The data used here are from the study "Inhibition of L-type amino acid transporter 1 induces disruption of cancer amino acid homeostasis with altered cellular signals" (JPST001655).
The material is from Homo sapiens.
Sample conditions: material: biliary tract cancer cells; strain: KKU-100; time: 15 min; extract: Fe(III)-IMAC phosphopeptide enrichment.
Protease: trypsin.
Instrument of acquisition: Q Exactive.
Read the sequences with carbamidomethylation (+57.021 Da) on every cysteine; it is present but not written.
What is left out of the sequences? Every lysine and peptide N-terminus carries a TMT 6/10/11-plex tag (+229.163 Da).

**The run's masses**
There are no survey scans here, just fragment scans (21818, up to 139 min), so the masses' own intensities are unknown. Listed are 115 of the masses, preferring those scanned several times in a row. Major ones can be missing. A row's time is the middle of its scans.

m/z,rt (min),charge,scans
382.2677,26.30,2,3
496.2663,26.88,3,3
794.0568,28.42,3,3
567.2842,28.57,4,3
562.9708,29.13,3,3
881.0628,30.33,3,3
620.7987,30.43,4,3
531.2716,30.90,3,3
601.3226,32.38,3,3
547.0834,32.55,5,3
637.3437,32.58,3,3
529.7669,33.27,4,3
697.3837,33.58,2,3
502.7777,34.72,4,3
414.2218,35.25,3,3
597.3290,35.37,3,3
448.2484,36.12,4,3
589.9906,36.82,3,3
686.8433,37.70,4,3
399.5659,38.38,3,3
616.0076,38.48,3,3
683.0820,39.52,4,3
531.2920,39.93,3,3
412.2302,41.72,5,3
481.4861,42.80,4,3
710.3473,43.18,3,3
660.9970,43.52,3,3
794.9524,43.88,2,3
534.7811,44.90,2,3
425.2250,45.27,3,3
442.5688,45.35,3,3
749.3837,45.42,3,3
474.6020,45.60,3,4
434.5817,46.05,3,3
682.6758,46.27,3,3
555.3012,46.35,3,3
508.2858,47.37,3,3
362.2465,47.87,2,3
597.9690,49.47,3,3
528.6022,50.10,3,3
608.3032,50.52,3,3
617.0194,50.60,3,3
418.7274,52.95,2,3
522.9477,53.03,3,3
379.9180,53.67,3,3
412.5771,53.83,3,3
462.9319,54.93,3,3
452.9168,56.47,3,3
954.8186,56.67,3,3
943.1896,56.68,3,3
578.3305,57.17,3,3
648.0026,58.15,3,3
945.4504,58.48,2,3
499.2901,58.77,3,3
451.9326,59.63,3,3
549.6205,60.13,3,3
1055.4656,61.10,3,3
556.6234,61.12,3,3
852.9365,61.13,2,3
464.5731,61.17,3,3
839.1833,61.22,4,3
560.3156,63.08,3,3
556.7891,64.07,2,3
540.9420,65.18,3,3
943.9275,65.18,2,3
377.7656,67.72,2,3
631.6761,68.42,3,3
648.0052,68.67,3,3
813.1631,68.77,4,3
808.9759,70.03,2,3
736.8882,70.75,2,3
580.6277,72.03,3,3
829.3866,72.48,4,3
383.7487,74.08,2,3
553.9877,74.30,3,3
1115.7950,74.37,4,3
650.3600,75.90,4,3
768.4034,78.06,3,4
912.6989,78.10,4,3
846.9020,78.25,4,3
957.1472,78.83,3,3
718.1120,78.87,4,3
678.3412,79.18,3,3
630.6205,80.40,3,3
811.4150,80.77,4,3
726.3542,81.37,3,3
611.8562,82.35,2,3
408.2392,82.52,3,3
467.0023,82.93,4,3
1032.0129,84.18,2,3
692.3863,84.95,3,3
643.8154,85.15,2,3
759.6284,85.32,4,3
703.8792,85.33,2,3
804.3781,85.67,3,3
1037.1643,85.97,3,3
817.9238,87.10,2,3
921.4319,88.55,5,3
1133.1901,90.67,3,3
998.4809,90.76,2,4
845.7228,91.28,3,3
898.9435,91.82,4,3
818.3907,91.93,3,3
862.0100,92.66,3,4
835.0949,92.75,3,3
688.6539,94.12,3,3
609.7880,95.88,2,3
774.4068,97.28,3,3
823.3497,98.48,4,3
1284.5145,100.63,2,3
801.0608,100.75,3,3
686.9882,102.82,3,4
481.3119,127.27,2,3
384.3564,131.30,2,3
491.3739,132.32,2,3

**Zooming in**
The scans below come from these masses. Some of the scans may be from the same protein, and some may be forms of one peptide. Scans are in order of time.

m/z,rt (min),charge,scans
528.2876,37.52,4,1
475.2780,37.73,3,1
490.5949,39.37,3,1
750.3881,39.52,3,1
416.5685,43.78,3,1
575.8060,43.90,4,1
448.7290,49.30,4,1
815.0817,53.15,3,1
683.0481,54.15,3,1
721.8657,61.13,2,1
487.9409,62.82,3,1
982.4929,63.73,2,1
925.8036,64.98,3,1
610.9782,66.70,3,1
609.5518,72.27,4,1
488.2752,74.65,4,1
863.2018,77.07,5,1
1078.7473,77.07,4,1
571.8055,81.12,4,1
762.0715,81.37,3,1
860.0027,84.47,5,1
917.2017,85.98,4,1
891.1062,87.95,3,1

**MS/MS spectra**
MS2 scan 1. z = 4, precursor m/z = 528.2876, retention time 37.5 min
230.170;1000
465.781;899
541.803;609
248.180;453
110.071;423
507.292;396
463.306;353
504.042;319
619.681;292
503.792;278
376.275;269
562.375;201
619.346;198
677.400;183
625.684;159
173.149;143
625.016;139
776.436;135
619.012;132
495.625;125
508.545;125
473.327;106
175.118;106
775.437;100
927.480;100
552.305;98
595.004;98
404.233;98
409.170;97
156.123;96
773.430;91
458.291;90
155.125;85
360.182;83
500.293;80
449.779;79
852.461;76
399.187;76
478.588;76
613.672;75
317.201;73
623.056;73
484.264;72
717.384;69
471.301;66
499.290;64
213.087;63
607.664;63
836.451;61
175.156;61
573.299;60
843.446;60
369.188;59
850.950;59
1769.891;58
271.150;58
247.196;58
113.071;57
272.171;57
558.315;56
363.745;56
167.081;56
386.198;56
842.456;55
What each peak is:
ion	m/z
y1 +K	376.275
y2 +S	463.306
y3 +V	562.375
y4 +D	677.400
y6++ +PR	465.781
b1 +S	317.201
b2 +S	404.233
b3++ +H	271.150
b4++ +K	449.779
b5++ +D	507.292
y7-H3PO4++	500.293
b6-H3PO4++	541.803
p-H3PO4++++	503.792
int. PRD	369.188
Imm-H	110.071
tag ion	230.170
p-H3PO4++++ isotope	504.042
Candidate: SSHKDS[Phospho]PRDVSK
Match probability: 99%
Other candidates: none in contention
From: U2 snRNP-associated SURP motif-containing protein (U2SURP, O15042)

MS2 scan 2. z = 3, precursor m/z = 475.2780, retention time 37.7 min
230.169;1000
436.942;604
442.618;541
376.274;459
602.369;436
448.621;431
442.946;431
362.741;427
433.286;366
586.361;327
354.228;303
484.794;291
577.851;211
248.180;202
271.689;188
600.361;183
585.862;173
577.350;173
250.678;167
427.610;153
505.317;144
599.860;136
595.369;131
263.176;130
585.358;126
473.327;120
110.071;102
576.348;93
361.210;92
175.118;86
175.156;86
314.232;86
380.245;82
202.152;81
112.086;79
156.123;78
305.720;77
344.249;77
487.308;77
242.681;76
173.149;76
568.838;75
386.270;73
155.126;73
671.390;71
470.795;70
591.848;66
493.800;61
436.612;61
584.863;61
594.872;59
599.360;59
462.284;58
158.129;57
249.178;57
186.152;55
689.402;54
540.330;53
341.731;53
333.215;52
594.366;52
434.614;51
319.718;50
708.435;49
What each peak is:
ion	m/z
y1 +K	376.274
y2 +E	505.317
y3 +P	602.369
b1 +R	386.270
b2++ +R	271.689
y2-H2O	487.308
y4-H3PO4	671.390
y6-H3PO4++	470.795
b2-NH3++	263.176
b3-NH3++	319.718
b4-H3PO4++	362.741
p-H3PO4+++	442.618
Imm-R-NH3	112.086
tag ion	230.169
Candidate: RRLS[Phospho]PEK
Match probability: 99%
Other candidates: none in contention
From: Kinesin-like protein KIF13B (KIF13B, Q9NQT8)

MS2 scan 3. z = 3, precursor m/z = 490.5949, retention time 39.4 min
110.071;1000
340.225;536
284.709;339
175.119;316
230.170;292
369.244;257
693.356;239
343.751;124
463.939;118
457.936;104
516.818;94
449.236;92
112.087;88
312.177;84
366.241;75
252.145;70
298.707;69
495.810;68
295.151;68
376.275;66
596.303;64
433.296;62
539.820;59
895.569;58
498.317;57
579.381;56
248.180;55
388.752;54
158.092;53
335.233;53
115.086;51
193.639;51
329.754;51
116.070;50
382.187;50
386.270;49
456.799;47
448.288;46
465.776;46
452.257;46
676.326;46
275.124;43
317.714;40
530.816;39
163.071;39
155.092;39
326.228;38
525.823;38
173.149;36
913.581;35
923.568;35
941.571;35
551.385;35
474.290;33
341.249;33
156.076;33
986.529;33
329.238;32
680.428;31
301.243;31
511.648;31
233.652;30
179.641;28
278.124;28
What each peak is:
ion	m/z
y1 +R	175.119
y2 +H	312.177
y3 +H	449.236
y4 +F	596.303
y5 +P	693.356
b1 +R	386.270
b1++	193.639
b3++ +PL	298.707
y1-NH3	158.092
y2-NH3	295.151
y5-NH3	676.326
y8-H3PO4	986.529
b2-NH3++	233.652
b3-NH3	579.381
b4-H3PO4++	340.225
b5-H3PO4++	388.752
b6-H3PO4	923.568
b7-H3PO4++	530.816
p-H3PO4+++	457.936
int. HH	275.124
int. PFH	382.187
Imm-H	110.071
Imm-R-NH3	112.087
tag ion	230.170
Candidate: RPLT[Phospho]PFHHR
Match probability: 99%
Other candidates: none in contention
From: Mediator of RNA polymerase II transcription subunit 13 (MED13, Q9UHV7)

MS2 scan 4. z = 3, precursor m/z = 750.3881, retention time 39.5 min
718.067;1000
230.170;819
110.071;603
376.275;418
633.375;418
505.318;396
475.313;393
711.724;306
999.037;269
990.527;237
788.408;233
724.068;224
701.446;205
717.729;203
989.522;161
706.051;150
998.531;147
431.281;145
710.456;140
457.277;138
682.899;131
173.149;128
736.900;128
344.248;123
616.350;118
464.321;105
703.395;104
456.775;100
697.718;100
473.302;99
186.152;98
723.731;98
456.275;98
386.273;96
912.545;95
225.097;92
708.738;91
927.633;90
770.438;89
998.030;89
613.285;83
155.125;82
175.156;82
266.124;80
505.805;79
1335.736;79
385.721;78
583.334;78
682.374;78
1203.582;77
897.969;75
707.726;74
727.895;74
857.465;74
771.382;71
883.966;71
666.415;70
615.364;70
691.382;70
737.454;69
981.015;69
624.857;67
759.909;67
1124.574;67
What each peak is:
ion	m/z
y1 +K	376.275
y2 +E	505.318
y3 +Q	633.375
y4 +H	770.438
y4++	385.721
y5 +S	857.465
b2 +SR	473.302
b7	912.545
b7++	456.775
y3-H2O	615.364
y3-NH3	616.350
b2-NH3	456.275
b4-NH3	666.415
b5-NH3	737.454
b10-H3PO4++	583.334
p++	1124.574
Imm-H	110.071
tag ion	230.170
b7++ isotope	457.277
Candidate: SRPLATGPSS[Phospho]QSHQEK selected as M+1
Match probability: 50%
Other candidates: SRPLATGPS[Phospho]SQSHQEK selected as M+1 (prob. 40%)
The doubt is over which residue is modified.
From: BRCA1-A complex subunit RAP80 (UIMC1, Q96RL1)

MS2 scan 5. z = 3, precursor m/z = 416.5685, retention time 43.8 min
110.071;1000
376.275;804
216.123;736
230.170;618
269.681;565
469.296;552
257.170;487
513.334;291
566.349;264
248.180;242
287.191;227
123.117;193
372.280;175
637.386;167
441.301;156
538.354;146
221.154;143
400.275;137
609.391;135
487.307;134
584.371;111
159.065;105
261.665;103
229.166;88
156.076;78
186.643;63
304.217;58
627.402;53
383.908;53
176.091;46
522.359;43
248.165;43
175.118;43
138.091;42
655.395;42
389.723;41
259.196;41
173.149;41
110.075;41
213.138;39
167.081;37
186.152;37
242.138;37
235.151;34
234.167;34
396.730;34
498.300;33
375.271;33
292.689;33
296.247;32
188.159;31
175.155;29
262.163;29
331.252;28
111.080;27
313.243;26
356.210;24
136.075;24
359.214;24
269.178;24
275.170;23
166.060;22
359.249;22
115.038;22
What each peak is:
ion	m/z
y1 +K	376.275
y2 +H	513.334
y2++	257.170
y3 +A	584.371
y3++	292.689
b1 +G	287.191
b2 +I	400.275
y1-NH3	359.249
b3-H3PO4	469.296
b4-H3PO4	566.349
b5-H3PO4	637.386
a1	259.196
a2	372.280
p-H3PO4+++	383.908
Imm-H	110.071
tag ion	230.170
Candidate: GIS[Phospho]PAHK
Match probability: 99%
Other candidates: none in contention
From: Oxysterol-binding protein-related protein 6 (OSBPL6, Q9BZF3)

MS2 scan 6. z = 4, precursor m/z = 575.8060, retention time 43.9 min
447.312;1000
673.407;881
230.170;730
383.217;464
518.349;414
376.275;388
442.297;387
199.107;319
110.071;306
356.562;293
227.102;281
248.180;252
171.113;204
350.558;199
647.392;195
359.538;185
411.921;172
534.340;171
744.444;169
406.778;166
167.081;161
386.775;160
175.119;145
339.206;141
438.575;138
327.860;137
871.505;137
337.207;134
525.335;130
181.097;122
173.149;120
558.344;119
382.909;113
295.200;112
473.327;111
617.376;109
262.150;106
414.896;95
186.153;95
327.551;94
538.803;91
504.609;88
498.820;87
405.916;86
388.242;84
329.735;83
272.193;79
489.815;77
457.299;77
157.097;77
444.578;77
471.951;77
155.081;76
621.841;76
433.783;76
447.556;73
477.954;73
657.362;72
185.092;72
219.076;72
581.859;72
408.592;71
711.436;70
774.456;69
What each peak is: nothing assigned
Candidate: not identified

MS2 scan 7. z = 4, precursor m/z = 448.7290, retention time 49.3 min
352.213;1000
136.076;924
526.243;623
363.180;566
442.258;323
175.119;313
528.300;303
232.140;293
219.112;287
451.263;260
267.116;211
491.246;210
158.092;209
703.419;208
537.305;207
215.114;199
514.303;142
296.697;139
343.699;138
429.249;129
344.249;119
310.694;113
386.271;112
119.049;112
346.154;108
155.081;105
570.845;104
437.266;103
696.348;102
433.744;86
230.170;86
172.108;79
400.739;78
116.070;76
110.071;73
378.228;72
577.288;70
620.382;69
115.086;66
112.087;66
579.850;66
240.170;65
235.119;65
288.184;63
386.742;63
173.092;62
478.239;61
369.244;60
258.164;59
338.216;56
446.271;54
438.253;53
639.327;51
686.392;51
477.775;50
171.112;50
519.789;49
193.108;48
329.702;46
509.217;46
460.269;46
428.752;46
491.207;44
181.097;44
What each peak is: nothing assigned
Candidate: no reliable match

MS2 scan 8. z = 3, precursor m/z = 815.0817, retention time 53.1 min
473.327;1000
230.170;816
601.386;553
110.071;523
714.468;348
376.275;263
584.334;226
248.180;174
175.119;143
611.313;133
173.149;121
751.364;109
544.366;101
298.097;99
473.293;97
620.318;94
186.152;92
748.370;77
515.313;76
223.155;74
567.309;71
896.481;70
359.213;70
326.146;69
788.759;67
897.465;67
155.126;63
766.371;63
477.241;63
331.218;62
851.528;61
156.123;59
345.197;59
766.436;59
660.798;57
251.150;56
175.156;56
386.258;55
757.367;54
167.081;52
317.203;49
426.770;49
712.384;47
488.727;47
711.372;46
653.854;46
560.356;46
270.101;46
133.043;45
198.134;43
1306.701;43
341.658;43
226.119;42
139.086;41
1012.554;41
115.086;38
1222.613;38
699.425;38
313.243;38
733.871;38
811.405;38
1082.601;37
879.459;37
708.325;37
What each peak is:
ion	m/z
y1 +K	376.275
y2 +P	473.327
y3 +A	544.366
y4 +G	601.386
y5 +L	714.468
y6 +H	851.528
b1 +E	359.213
b2 +R	515.313
b3++ +S[Phospho]	341.658
b3-H3PO4	584.334
b6-H3PO4	896.481
b6-H2O++	488.727
b10-H3PO4++	611.313
b11-NH3++	708.325
a1	331.218
int. HL-CO	223.155
int. PQ	226.119
int. HL	251.150
int. CH-CO	270.101
int. CH	298.097
int. PGGN	326.146
Imm-H	110.071
Imm-C(cam)	133.043
tag ion	230.170
Candidate: ERS[Phospho]PQSPGGNICHLGAPK
Match probability: 90%
Other candidates: ERSPQS[Phospho]PGGNICHLGAPK (prob. 5%)
The doubt is over which residue is modified.
From: Zinc finger protein 576 (ZNF576, Q9H609)

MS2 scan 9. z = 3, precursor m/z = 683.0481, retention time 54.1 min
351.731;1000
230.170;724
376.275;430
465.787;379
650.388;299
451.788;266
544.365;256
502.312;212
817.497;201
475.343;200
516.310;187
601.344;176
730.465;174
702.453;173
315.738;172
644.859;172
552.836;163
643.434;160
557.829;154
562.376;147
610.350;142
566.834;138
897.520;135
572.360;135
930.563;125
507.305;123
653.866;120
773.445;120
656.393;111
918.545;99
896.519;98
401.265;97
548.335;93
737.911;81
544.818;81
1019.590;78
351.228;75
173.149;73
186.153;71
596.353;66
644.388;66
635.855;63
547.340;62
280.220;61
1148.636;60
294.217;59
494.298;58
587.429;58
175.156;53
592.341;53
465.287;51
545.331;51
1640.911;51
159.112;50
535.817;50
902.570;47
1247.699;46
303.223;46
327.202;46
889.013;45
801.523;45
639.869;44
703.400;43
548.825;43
What each peak is:
ion	m/z
y1 +K	376.275
y2 +V	475.343
b1 +K	587.429
b1++	294.217
b2 +D	702.453
b2++	351.731
b3 +V	801.523
b3++	401.265
b4 +E	930.563
b4++	465.787
b5++ +T	516.310
b6++ +T	566.834
b7++ +S	610.350
b8++ +S	653.866
b9++ +V	703.400
y3-H3PO4	544.365
y4-H3PO4	643.434
y5-H3PO4	730.465
y6-H3PO4	817.497
y7-H3PO4	918.545
y8-H3PO4	1019.590
y9-H3PO4	1148.636
y10-H3PO4	1247.699
b5-H2O++	507.305
b6-H2O++	557.829
b7-H2O++	601.344
b8-H2O++	644.859
b10-H3PO4++	737.911
a4	902.570
p-H3PO4+++	650.388
tag ion	230.170
Candidate: KDVETTSSVS[Phospho]VK
Match probability: 95%
Other candidates: none in contention
From: BRCA1-A complex subunit RAP80 (UIMC1, Q96RL1)

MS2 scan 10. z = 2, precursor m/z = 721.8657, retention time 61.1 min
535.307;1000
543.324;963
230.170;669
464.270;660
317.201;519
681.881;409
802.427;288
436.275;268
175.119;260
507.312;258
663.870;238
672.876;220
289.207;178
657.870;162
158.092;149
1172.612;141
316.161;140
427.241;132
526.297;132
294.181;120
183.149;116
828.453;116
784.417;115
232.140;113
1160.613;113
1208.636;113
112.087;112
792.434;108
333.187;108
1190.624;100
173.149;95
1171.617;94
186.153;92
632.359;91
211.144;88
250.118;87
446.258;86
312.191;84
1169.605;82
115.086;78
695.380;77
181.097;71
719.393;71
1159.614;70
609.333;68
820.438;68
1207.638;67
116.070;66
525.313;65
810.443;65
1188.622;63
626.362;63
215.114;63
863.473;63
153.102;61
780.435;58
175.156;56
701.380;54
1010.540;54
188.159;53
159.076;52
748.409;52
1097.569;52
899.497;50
What each peak is:
ion	m/z
y1 +R	175.119
y2 +G	232.140
y3 +T	333.187
y5 +PL	543.324
b1 +S	317.201
b2 +F	464.270
b3 +A	535.307
b4 +P	632.359
b5 +S	719.393
y1-NH3	158.092
y2-NH3	215.114
y3-NH3	316.161
y5-H2O	525.313
y5-NH3	526.297
y6-H3PO4	626.362
y8-H3PO4	810.443
b2-H2O	446.258
b5-H2O	701.380
b6-H3PO4	802.427
a1	289.207
a2	436.275
a3	507.312
p-H3PO4++	672.876
int. TG	159.076
int. PL-CO	183.149
int. PL	211.144
int. PLT-H2O	294.181
int. PLT	312.191
Imm-R-NH3	112.087
tag ion	230.170
Candidate: SFAPST[Phospho]PLTGR
Match probability: 95%
Other candidates: none in contention
From: Retinoblastoma-like protein 1 (RBL1, P28749)

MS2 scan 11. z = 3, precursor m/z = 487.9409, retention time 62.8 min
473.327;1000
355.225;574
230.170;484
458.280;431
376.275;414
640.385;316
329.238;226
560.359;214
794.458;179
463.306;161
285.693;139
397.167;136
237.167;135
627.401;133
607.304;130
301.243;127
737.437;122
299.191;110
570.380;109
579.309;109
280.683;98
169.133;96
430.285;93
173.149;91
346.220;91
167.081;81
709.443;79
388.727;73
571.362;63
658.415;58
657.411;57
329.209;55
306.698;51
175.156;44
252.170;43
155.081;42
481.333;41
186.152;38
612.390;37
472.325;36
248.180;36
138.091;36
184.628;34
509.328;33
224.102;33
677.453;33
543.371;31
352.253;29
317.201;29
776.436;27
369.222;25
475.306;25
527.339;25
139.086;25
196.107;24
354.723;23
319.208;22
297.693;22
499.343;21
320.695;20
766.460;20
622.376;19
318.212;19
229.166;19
What each peak is:
ion	m/z
y1 +K	376.275
y2 +P	473.327
y2++	237.167
y3 +P	570.380
y3++	285.693
y4 +G	627.401
b1 +V	329.238
b2 +E	458.280
b3 +L	571.362
b4-H3PO4	640.385
b5-H3PO4	737.437
b6-H3PO4	794.458
a1	301.243
a2	430.285
a3	543.371
int. PG	155.081
tag ion	230.170
Candidate: VELS[Phospho]PGPPK
Match probability: 90%
Other candidates: none in contention

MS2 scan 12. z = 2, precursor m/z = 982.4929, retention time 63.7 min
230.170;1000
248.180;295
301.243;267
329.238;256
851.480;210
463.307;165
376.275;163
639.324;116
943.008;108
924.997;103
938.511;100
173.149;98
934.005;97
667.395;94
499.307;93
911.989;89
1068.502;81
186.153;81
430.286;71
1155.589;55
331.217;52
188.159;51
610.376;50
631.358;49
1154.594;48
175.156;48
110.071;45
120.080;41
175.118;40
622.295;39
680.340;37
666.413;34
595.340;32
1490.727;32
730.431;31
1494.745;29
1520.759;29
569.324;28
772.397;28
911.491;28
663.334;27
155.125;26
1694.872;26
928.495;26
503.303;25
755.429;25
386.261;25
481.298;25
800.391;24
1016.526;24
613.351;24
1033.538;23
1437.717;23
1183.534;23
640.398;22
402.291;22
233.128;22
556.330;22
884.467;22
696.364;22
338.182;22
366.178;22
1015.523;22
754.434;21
What each peak is:
ion	m/z
y1 +K	376.275
y2 +S	463.307
y3 +F	610.376
y4 +G	667.395
y5 +S	754.434
y6 +P	851.480
y7 +S	938.511
b1 +V	329.238
b2 +T	430.286
b5 +SGG	631.358
b6 +V	730.431
b3-H2O	499.307
b4-H2O	556.330
b5-H2O	613.351
b8-H3PO4	928.495
b9-H3PO4	1015.523
b14-H3PO4	1490.727
a1	301.243
a2	402.291
Imm-F	120.080
tag ion	230.170
b9-H3PO4 isotope	1016.526
Candidate: VTSGGVS[Phospho]ESPSGFSK
Match probability: 75%
Other candidates: VTS[Phospho]GGVSESPSGFSK (prob. 20%)
The doubt is over which residue is modified.
From: Serine/threonine-protein kinase Chk1 (CHEK1, O14757)

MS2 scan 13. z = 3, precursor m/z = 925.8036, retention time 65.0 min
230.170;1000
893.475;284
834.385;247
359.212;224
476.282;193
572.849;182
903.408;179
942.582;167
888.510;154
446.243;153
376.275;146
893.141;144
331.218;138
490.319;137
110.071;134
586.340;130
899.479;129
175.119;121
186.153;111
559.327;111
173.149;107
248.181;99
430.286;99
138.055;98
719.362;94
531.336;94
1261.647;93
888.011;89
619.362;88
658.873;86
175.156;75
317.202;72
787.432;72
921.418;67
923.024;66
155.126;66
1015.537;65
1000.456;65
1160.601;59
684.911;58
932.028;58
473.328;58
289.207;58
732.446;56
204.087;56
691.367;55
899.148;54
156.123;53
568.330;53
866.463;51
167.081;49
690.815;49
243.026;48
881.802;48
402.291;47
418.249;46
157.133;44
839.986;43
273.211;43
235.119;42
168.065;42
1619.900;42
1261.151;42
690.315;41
What each peak is:
ion	m/z
y1 +K	376.275
y2 +N	490.319
y3 +E	619.362
y4 +L	732.446
y6 +PL	942.582
y13++	888.011
b1 +E	359.212
b2 +S	446.243
b3 +L	559.327
b4 +C	719.362
b5 +D	834.385
b6-H3PO4	903.408
b7-H3PO4	1000.456
b10-H3PO4++	690.315
a1	331.218
a2	418.249
a3	531.336
a4	691.367
p-H3PO4+++	893.141
Imm-H	110.071
tag ion	230.170
b10-H3PO4++ isotope	690.815
y13++ isotope	888.510
p-H3PO4+++ isotope	893.475
Candidate: ESLCDS[Phospho]PHQNLSRPLLENK
Match probability: 98%
Other candidates: none in contention
From: U2 snRNP-associated SURP motif-containing protein (U2SURP, O15042)

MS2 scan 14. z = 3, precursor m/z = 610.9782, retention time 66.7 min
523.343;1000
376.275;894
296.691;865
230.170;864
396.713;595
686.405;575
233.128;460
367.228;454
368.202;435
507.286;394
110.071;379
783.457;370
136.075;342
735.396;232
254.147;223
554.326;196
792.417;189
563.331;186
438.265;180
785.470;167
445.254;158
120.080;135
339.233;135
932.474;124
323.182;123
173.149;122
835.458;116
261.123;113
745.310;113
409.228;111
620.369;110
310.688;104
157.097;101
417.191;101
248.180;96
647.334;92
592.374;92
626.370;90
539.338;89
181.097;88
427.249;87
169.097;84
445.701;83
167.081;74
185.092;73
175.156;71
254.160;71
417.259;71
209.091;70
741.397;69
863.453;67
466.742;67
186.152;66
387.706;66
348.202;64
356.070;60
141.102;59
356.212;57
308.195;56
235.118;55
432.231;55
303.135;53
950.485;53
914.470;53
What each peak is:
ion	m/z
y1 +K	376.275
y2 +F	523.343
y3 +Y	686.405
y4 +P	783.457
b1 +H	367.228
b2 +A	438.265
b3++ +S[Phospho]	303.135
b5++ +LD	417.191
b6++ +G	445.701
b3-H3PO4	507.286
b3-H3PO4++	254.147
b4-H3PO4	620.369
b4-H3PO4++	310.688
b5-H3PO4	735.396
b5-H3PO4++	368.202
b6-H3PO4	792.417
b6-H3PO4++	396.713
b7-H3PO4	863.453
b7-H3PO4++	432.231
b8-H3PO4	950.485
a1	339.233
int. SP-CO	157.097
int. SP-H2O	167.081
int. SP	185.092
int. PY-CO	233.128
int. PY	261.123
Imm-H	110.071
Imm-F	120.080
Imm-Y	136.075
tag ion	230.170
Candidate: HAS[Phospho]LDGASPYFK
Match probability: 99%
Other candidates: none in contention
From: Voltage-dependent calcium channel beta subunit-associated regulatory protein (CBARP, Q8N350)

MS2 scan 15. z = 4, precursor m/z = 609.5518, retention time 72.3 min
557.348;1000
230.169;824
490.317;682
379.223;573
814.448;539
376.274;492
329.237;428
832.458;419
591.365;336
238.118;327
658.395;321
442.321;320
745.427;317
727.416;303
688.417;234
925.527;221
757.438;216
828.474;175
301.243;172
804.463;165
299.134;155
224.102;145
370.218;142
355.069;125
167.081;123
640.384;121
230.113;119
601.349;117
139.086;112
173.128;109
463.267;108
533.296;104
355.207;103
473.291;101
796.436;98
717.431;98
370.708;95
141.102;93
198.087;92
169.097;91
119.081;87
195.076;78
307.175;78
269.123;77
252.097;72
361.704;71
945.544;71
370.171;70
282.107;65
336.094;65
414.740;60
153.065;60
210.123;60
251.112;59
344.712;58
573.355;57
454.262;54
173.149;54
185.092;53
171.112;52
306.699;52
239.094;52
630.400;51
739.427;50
What each peak is:
ion	m/z
y1 +K	376.274
y2 +N	490.317
y3 +T	591.365
y4 +P	688.417
y4++	344.712
b1 +V	329.237
b2 +L	442.321
b3 +D	557.348
b4 +T	658.395
b5 +S	745.427
b6 +S	832.458
b7 +L	945.544
y2-NH3	473.291
y3-H2O	573.355
y5-H3PO4	757.438
y5-H3PO4++	379.223
y6-H3PO4	828.474
y6-H3PO4++	414.740
y7-H3PO4	925.527
y7-H3PO4++	463.267
b4-H2O	640.384
b5-H2O	727.416
b6-H2O	814.448
a1	301.243
a4	630.400
a5	717.431
a6	804.463
int. AP-CO	141.102
int. AP	169.097
int. PAS[Phospho]	336.094
tag ion	230.169
Candidate: VLDTSSLT[Phospho]QSAPAS[Phospho]PTNK
Match probability: 50%
Other candidates: VLDTSSLTQS[Phospho]APAS[Phospho]PTNK (prob. 50%)
The doubt is over which residue is modified.
From: Regulatory-associated protein of mTOR (RPTOR, Q8N122)

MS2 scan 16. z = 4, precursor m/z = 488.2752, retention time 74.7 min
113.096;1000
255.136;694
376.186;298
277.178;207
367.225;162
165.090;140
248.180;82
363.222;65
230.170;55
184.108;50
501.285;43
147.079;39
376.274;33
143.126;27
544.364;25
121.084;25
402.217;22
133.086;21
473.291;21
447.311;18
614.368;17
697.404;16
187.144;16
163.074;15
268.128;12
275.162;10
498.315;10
What each peak is: nothing assigned
Candidate: unassigned

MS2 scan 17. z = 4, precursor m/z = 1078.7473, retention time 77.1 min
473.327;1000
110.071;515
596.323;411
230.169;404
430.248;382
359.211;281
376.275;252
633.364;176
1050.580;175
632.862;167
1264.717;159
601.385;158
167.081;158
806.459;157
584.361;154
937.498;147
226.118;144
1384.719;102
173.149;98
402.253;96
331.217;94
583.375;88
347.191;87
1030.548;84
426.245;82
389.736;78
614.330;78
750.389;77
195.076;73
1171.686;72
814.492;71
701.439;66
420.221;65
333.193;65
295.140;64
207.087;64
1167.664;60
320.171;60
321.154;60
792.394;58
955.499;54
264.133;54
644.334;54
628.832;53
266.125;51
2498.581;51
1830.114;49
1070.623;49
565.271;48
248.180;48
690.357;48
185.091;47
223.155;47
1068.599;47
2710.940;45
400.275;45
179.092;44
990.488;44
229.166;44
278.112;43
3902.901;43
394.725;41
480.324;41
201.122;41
What each peak is:
ion	m/z
y1 +K	376.275
y2 +P	473.327
y3 +Q	601.385
y5 +NV	814.492
y8 +PQQ	1167.664
y9 +P	1264.717
y9++	632.862
b1 +E	359.211
b2 +A	430.248
b4 +PS	614.330
b8	1068.599
y3-H2O	583.375
y3-NH3	584.361
y15-H3PO4++	990.488
b4-H2O	596.323
b6-H2O	806.459
b7-H2O	937.498
b8-H2O	1050.580
b12-H3PO4++	750.389
a1	331.217
a2	402.253
int. PS-H2O	167.081
int. PS	185.091
int. PQ	226.118
int. HQ	266.125
int. PPQQN	565.271
Imm-H	110.071
tag ion	230.169
y9++ isotope	633.364
Candidate: EAPSPLMIHS[Phospho]PQM[Oxidation]SQFQS[Phospho]LTHQS[Phospho]PPQQNVQPK
Match probability: 15%
Other candidates: EAPS[Phospho]PLMIHSPQM[Oxidation]SQFQS[Phospho]LTHQS[Phospho]PPQQNVQPK (prob. 15%); EAPSPLMIHS[Phospho]PQM[Oxidation]SQFQSLT[Phospho]HQS[Phospho]PPQQNVQPK (prob. 15%); EAPS[Phospho]PLMIHSPQM[Oxidation]SQFQSLT[Phospho]HQS[Phospho]PPQQNVQPK (prob. 10%); something else (prob. 45%)
The doubt is over which residue is modified.
From: Bromodomain-containing protein 4 (BRD4, O60885), if the peptide is right

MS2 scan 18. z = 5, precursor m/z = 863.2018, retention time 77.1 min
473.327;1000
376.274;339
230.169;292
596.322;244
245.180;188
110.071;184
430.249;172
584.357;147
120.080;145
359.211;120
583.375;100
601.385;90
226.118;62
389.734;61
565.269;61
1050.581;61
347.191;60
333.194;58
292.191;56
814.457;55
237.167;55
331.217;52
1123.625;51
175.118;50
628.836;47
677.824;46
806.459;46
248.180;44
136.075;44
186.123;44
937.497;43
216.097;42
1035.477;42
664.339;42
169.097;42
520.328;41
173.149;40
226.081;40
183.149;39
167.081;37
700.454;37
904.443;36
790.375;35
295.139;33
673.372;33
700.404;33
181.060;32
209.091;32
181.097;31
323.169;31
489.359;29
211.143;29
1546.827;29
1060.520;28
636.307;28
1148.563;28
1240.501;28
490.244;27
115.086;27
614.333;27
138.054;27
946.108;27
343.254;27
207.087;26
What each peak is:
ion	m/z
y1 +K	376.274
y2 +P	473.327
y2++	237.167
y3 +Q	601.385
y4 +V	700.454
b1 +E	359.211
b2 +A	430.249
b6	904.443
b7 +M	1035.477
b8 +I	1148.563
y3-H2O	583.375
y3-NH3	584.357
b4-H3PO4	596.322
b6-H3PO4	806.459
b7-H3PO4	937.497
b8-H3PO4	1050.581
b10-H3PO4++	677.824
b12-H3PO4++	790.375
a1	331.217
int. AP	169.097
int. PL-CO	183.149
int. PL	211.143
int. SQ	216.097
int. PQ	226.118
int. PPQ	323.169
int. PPQQN	565.269
int. PPQQNV	664.339
Imm-H	110.071
Imm-F	120.080
tag ion	230.169
Candidate: EAPS[Phospho]PLMIHS[Phospho]PQM[Oxidation]SQFQSLTHQS[Phospho]PPQQNVQPK
Match probability: 60%
Other candidates: EAPS[Phospho]PLMIHS[Phospho]PQM[Oxidation]SQFQS[Phospho]LTHQSPPQQNVQPK (prob. 10%); EAPS[Phospho]PLMIHS[Phospho]PQM[Oxidation]S[Phospho]QFQSLTHQSPPQQNVQPK (prob. 10%); EAPS[Phospho]PLMIHS[Phospho]PQM[Oxidation]SQFQSLT[Phospho]HQSPPQQNVQPK (prob. 5%)
The doubt is over which residue is modified.
From: Bromodomain-containing protein 4 (BRD4, O60885)

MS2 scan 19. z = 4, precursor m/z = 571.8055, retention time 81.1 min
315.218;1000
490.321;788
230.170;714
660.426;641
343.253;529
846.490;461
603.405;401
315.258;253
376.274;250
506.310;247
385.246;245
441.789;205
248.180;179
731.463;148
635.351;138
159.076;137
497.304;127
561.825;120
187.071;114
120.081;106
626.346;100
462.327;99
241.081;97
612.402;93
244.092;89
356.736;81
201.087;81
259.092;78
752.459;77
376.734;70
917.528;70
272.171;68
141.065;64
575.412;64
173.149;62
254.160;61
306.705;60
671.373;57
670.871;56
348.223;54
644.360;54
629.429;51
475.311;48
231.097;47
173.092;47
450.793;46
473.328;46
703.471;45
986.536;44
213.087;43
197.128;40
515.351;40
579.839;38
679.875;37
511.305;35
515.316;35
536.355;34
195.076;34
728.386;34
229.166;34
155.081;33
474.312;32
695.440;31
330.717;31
What each peak is:
ion	m/z
y1 +K	376.274
y3 +PR	629.429
y3++	315.218
b1 +I	343.253
b2 +F	490.321
b3 +L	603.405
b4 +G	660.426
b5 +A	731.463
b6 +D	846.490
b7 +A	917.528
y2-NH3	515.351
y3-NH3	612.402
y3-NH3++	306.705
y4-H3PO4++	356.736
y5-H3PO4++	385.246
y6-H3PO4++	441.789
y7-H3PO4++	506.310
y9-H3PO4++	635.351
y10-H3PO4++	670.871
y11-H3PO4++	728.386
a1	315.258
a2	462.327
a3	575.412
a5	703.471
int. AD-CO	159.076
int. AE-CO	173.092
int. AD	187.071
int. AE	201.087
int. EE-CO	231.097
int. EE-H2O	241.081
int. GAD	244.092
int. PR	254.160
int. EE	259.092
Imm-F	120.081
tag ion	230.170
y10-H3PO4++ isotope	671.373
Candidate: IFLGADAEEEIGT[Phospho]PRK
Match probability: 99%
Other candidates: none in contention
From: Retinoblastoma-like protein 1 (RBL1, P28749)

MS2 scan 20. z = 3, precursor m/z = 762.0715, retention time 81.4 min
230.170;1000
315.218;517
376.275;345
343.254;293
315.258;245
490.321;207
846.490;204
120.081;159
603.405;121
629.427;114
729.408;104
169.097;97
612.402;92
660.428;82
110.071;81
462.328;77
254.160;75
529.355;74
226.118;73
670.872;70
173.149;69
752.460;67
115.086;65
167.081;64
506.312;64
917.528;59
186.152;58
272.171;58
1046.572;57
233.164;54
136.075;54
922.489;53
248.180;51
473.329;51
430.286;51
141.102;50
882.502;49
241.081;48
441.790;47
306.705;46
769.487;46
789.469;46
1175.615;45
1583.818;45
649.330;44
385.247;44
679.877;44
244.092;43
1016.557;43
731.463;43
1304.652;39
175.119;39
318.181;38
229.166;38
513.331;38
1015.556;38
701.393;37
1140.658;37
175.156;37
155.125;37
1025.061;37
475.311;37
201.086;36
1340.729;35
The same neutral mass as scan 19, at another charge and at about the same time. The peaks in common include that scan's b3, b4, b5, b6, b7, y1, y3 and y3++.
What each peak is:
ion	m/z
y1 +K	376.275
y3 +PR	629.427
y3++	315.218
b1 +I	343.254
b2 +F	490.321
b3 +L	603.405
b4 +G	660.428
b5 +A	731.463
b6 +D	846.490
b7 +A	917.528
b8 +E	1046.572
b9 +E	1175.615
b10 +E	1304.652
y3-NH3	612.402
y3-NH3++	306.705
y5-H3PO4	769.487
y5-H3PO4++	385.247
y6-H3PO4++	441.790
y7-H3PO4++	506.312
y8-H3PO4	1140.658
y10-H3PO4	1340.729
y10-H3PO4++	670.872
y13-H3PO4	1583.818
y15-H3PO4++	922.489
a1	315.258
a2	462.328
p-H3PO4+++	729.408
int. AE	201.086
int. GAD	244.092
int. PR	254.160
int. FLG	318.181
Imm-F	120.081
tag ion	230.170
Candidate: IFLGADAEEEIGT[Phospho]PRK
Match probability: 99%
Other candidates: none in contention
From: Retinoblastoma-like protein 1 (RBL1, P28749)

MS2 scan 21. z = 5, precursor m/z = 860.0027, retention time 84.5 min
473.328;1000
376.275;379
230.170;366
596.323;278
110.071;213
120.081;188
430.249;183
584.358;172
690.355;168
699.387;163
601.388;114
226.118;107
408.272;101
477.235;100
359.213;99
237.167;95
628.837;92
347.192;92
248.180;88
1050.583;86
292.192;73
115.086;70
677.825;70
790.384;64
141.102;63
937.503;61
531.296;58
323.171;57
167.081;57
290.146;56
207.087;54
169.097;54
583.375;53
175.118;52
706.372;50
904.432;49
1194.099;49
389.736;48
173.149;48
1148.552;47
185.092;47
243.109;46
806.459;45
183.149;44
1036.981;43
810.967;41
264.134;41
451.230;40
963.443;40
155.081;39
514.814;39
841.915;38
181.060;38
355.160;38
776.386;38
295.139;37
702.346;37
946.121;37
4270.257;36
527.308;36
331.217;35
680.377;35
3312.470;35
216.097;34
What each peak is:
ion	m/z
y1 +K	376.275
y2 +P	473.328
y2++	237.167
y3 +Q	601.388
b1 +E	359.213
b2 +A	430.249
b3 +P	527.308
b6 +S[Phospho]PL	904.432
b8 +MI	1148.552
y3-H2O	583.375
y3-NH3	584.358
b4-H3PO4	596.323
b6-H3PO4	806.459
b7-H3PO4	937.503
b8-H3PO4	1050.583
b10-H3PO4++	677.825
b12-H3PO4++	790.384
b15-H3PO4++	963.443
b16-H3PO4++	1036.981
a1	331.217
int. AP-CO	141.102
int. AP	169.097
int. SQ	216.097
int. PQ	226.118
int. QN	243.109
int. PPQ	323.171
int. PPQQ	451.230
Imm-H	110.071
Imm-F	120.081
tag ion	230.170
Candidate: EAPS[Phospho]PLMIHS[Phospho]PQMSQFQSLTHQS[Phospho]PPQQNVQPK
Match probability: 70%
Other candidates: EAPS[Phospho]PLMIHS[Phospho]PQMSQFQS[Phospho]LTHQSPPQQNVQPK (prob. 10%); EAPS[Phospho]PLMIHS[Phospho]PQMSQFQSLT[Phospho]HQSPPQQNVQPK (prob. 5%)
The doubt is over which residue is modified.
From: Bromodomain-containing protein 4 (BRD4, O60885)

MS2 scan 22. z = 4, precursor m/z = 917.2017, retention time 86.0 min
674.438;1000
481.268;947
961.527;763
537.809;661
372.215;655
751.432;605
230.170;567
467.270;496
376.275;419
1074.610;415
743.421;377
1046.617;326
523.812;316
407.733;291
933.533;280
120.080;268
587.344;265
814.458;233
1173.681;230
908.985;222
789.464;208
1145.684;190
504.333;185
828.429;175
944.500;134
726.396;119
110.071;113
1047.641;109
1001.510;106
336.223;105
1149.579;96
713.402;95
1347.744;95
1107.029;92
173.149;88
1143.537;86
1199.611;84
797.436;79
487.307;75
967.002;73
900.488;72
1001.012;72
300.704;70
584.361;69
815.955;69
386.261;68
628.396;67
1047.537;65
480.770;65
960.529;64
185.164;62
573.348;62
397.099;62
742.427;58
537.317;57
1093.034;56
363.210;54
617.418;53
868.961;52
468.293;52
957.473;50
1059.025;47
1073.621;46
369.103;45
What each peak is:
ion	m/z
y1 +K	376.275
y2 +Q	504.333
y3 +L	617.418
y4 +G	674.438
y15++	1107.029
b3 +RLE	628.396
b4 +D	743.421
b4++	372.215
b5 +A	814.458
b5++	407.733
b6 +F	961.527
b6++	481.268
b7 +I	1074.610
b7++	537.809
b8 +V	1173.681
b8++	587.344
y2-NH3	487.307
y6-NH3	900.488
y9-NH3++	742.427
b4-NH3	726.396
b4-H2O++	363.210
b5-NH3	797.436
b6-NH3	944.500
a6	933.533
a7	1046.617
a8	1145.684
int. EPK	584.361
int. EEPK	713.402
Imm-F	120.080
tag ion	230.170
Candidate: RLEDAFIVIS[Phospho]DS[Phospho]DGEEPKEENGLQK
Match probability: 90%
Other candidates: none in contention
From: BRCA1-A complex subunit RAP80 (UIMC1, Q96RL1)

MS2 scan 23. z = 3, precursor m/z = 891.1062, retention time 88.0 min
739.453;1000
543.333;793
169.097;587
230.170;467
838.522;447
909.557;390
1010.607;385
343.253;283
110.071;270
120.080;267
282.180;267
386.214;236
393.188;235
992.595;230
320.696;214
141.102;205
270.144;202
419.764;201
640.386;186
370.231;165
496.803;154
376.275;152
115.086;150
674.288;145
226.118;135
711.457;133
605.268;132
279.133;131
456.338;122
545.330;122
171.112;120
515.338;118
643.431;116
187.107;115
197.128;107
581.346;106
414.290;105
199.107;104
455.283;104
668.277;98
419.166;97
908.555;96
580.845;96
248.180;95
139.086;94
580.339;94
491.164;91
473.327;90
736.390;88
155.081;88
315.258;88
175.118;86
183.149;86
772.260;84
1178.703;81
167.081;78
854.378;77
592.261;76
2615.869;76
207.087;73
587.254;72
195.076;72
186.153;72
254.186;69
What each peak is:
ion	m/z
y2 +PA	187.107
y4 +HS[Phospho]	491.164
b1 +L	343.253
b2 +A	414.290
b3 +E	543.333
b4 +P	640.386
b5 +V	739.453
b6 +V	838.522
b7 +A	909.557
b8 +T	1010.607
b10 +PA	1178.703
y2-H2O	169.097
y4-H3PO4	393.188
y6-H3PO4	605.268
y7-H3PO4	772.260
b8-H2O	992.595
a1	315.258
a3	515.338
a5	711.457
int. VA	171.112
int. PV	197.128
int. TP	199.107
int. ATP	270.144
int. PAL	282.180
Imm-H	110.071
tag ion	230.170
Candidate: LAEPVVATPALVAAAPTS[Phospho]PDHS[Phospho]PA
Match probability: 90%
Other candidates: LAEPVVATPALVAAAPT[Phospho]SPDHS[Phospho]PA (prob. 5%)
The doubt is over which residue is modified.
From: Voltage-dependent calcium channel beta subunit-associated regulatory protein (CBARP, Q8N350)

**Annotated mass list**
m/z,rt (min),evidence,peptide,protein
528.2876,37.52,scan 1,SSHKDS[Phospho]PRDVSK,U2SURP
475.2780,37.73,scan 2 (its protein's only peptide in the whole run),RRLS[Phospho]PEK,KIF13B (rests on one peptide)
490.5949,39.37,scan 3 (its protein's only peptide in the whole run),RPLT[Phospho]PFHHR,MED13 (rests on one peptide)
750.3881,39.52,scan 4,SRPLATGPSS[Phospho]QSHQEK selected as M+1 (site uncertain),UIMC1
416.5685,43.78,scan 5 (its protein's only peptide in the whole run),GIS[Phospho]PAHK,OSBPL6 (rests on one peptide)
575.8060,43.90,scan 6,unknown,-
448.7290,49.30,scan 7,unknown,-
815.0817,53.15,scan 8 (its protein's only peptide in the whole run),ERS[Phospho]PQSPGGNICHLGAPK (site uncertain),ZNF576 (rests on one peptide)
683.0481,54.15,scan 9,KDVETTSSVS[Phospho]VK,UIMC1
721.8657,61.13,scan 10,SFAPST[Phospho]PLTGR,RBL1
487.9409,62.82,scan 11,VELS[Phospho]PGPPK,-
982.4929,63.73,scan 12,VTSGGVS[Phospho]ESPSGFSK (site uncertain),CHEK1
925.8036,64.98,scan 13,ESLCDS[Phospho]PHQNLSRPLLENK,U2SURP
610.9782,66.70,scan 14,HAS[Phospho]LDGASPYFK,CBARP
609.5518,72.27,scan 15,VLDTSSLT[Phospho]QSAPAS[Phospho]PTNK (site uncertain),RPTOR
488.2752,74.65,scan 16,unknown,-
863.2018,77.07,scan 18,EAPS[Phospho]PLMIHS[Phospho]PQM[Oxidation]SQFQSLTHQS[Phospho]PPQQNVQPK (site uncertain),BRD4
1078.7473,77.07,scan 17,EAPSPLMIHS[Phospho]PQM[Oxidation]SQFQS[Phospho]LTHQS[Phospho]PPQQNVQPK (only a guess),"BRD4, if the peptide is right"
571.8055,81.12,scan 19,IFLGADAEEEIGT[Phospho]PRK,RBL1
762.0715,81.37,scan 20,IFLGADAEEEIGT[Phospho]PRK,RBL1
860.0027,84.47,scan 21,EAPS[Phospho]PLMIHS[Phospho]PQMSQFQSLTHQS[Phospho]PPQQNVQPK (site uncertain),BRD4
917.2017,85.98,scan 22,RLEDAFIVIS[Phospho]DS[Phospho]DGEEPKEENGLQK,UIMC1
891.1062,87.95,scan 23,LAEPVVATPALVAAAPTS[Phospho]PDHS[Phospho]PA (site uncertain),CBARP

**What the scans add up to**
- Scans 1 and 13: 2 peptides of U2 snRNP-associated SURP motif-containing protein (U2SURP, O15042). These scans cover residues 62-80 and 969-980 of its 1029 residues.
- Scans 4, 9 and 22: 3 peptides of BRCA1-A complex subunit RAP80 (UIMC1, Q96RL1). These scans cover residues 20-31, 35-59 and 131-146 of its 719 residues.
- Scans 10, 19 and 20: 2 peptides of Retinoblastoma-like protein 1 (RBL1, P28749). These scans cover residues 320-335 and 364-374 of its 1068 residues.
- Scans 14 and 23: 2 peptides of Voltage-dependent calcium channel beta subunit-associated regulatory protein (CBARP, Q8N350). These scans cover residues 297-308 and 682-705 of its 705 residues.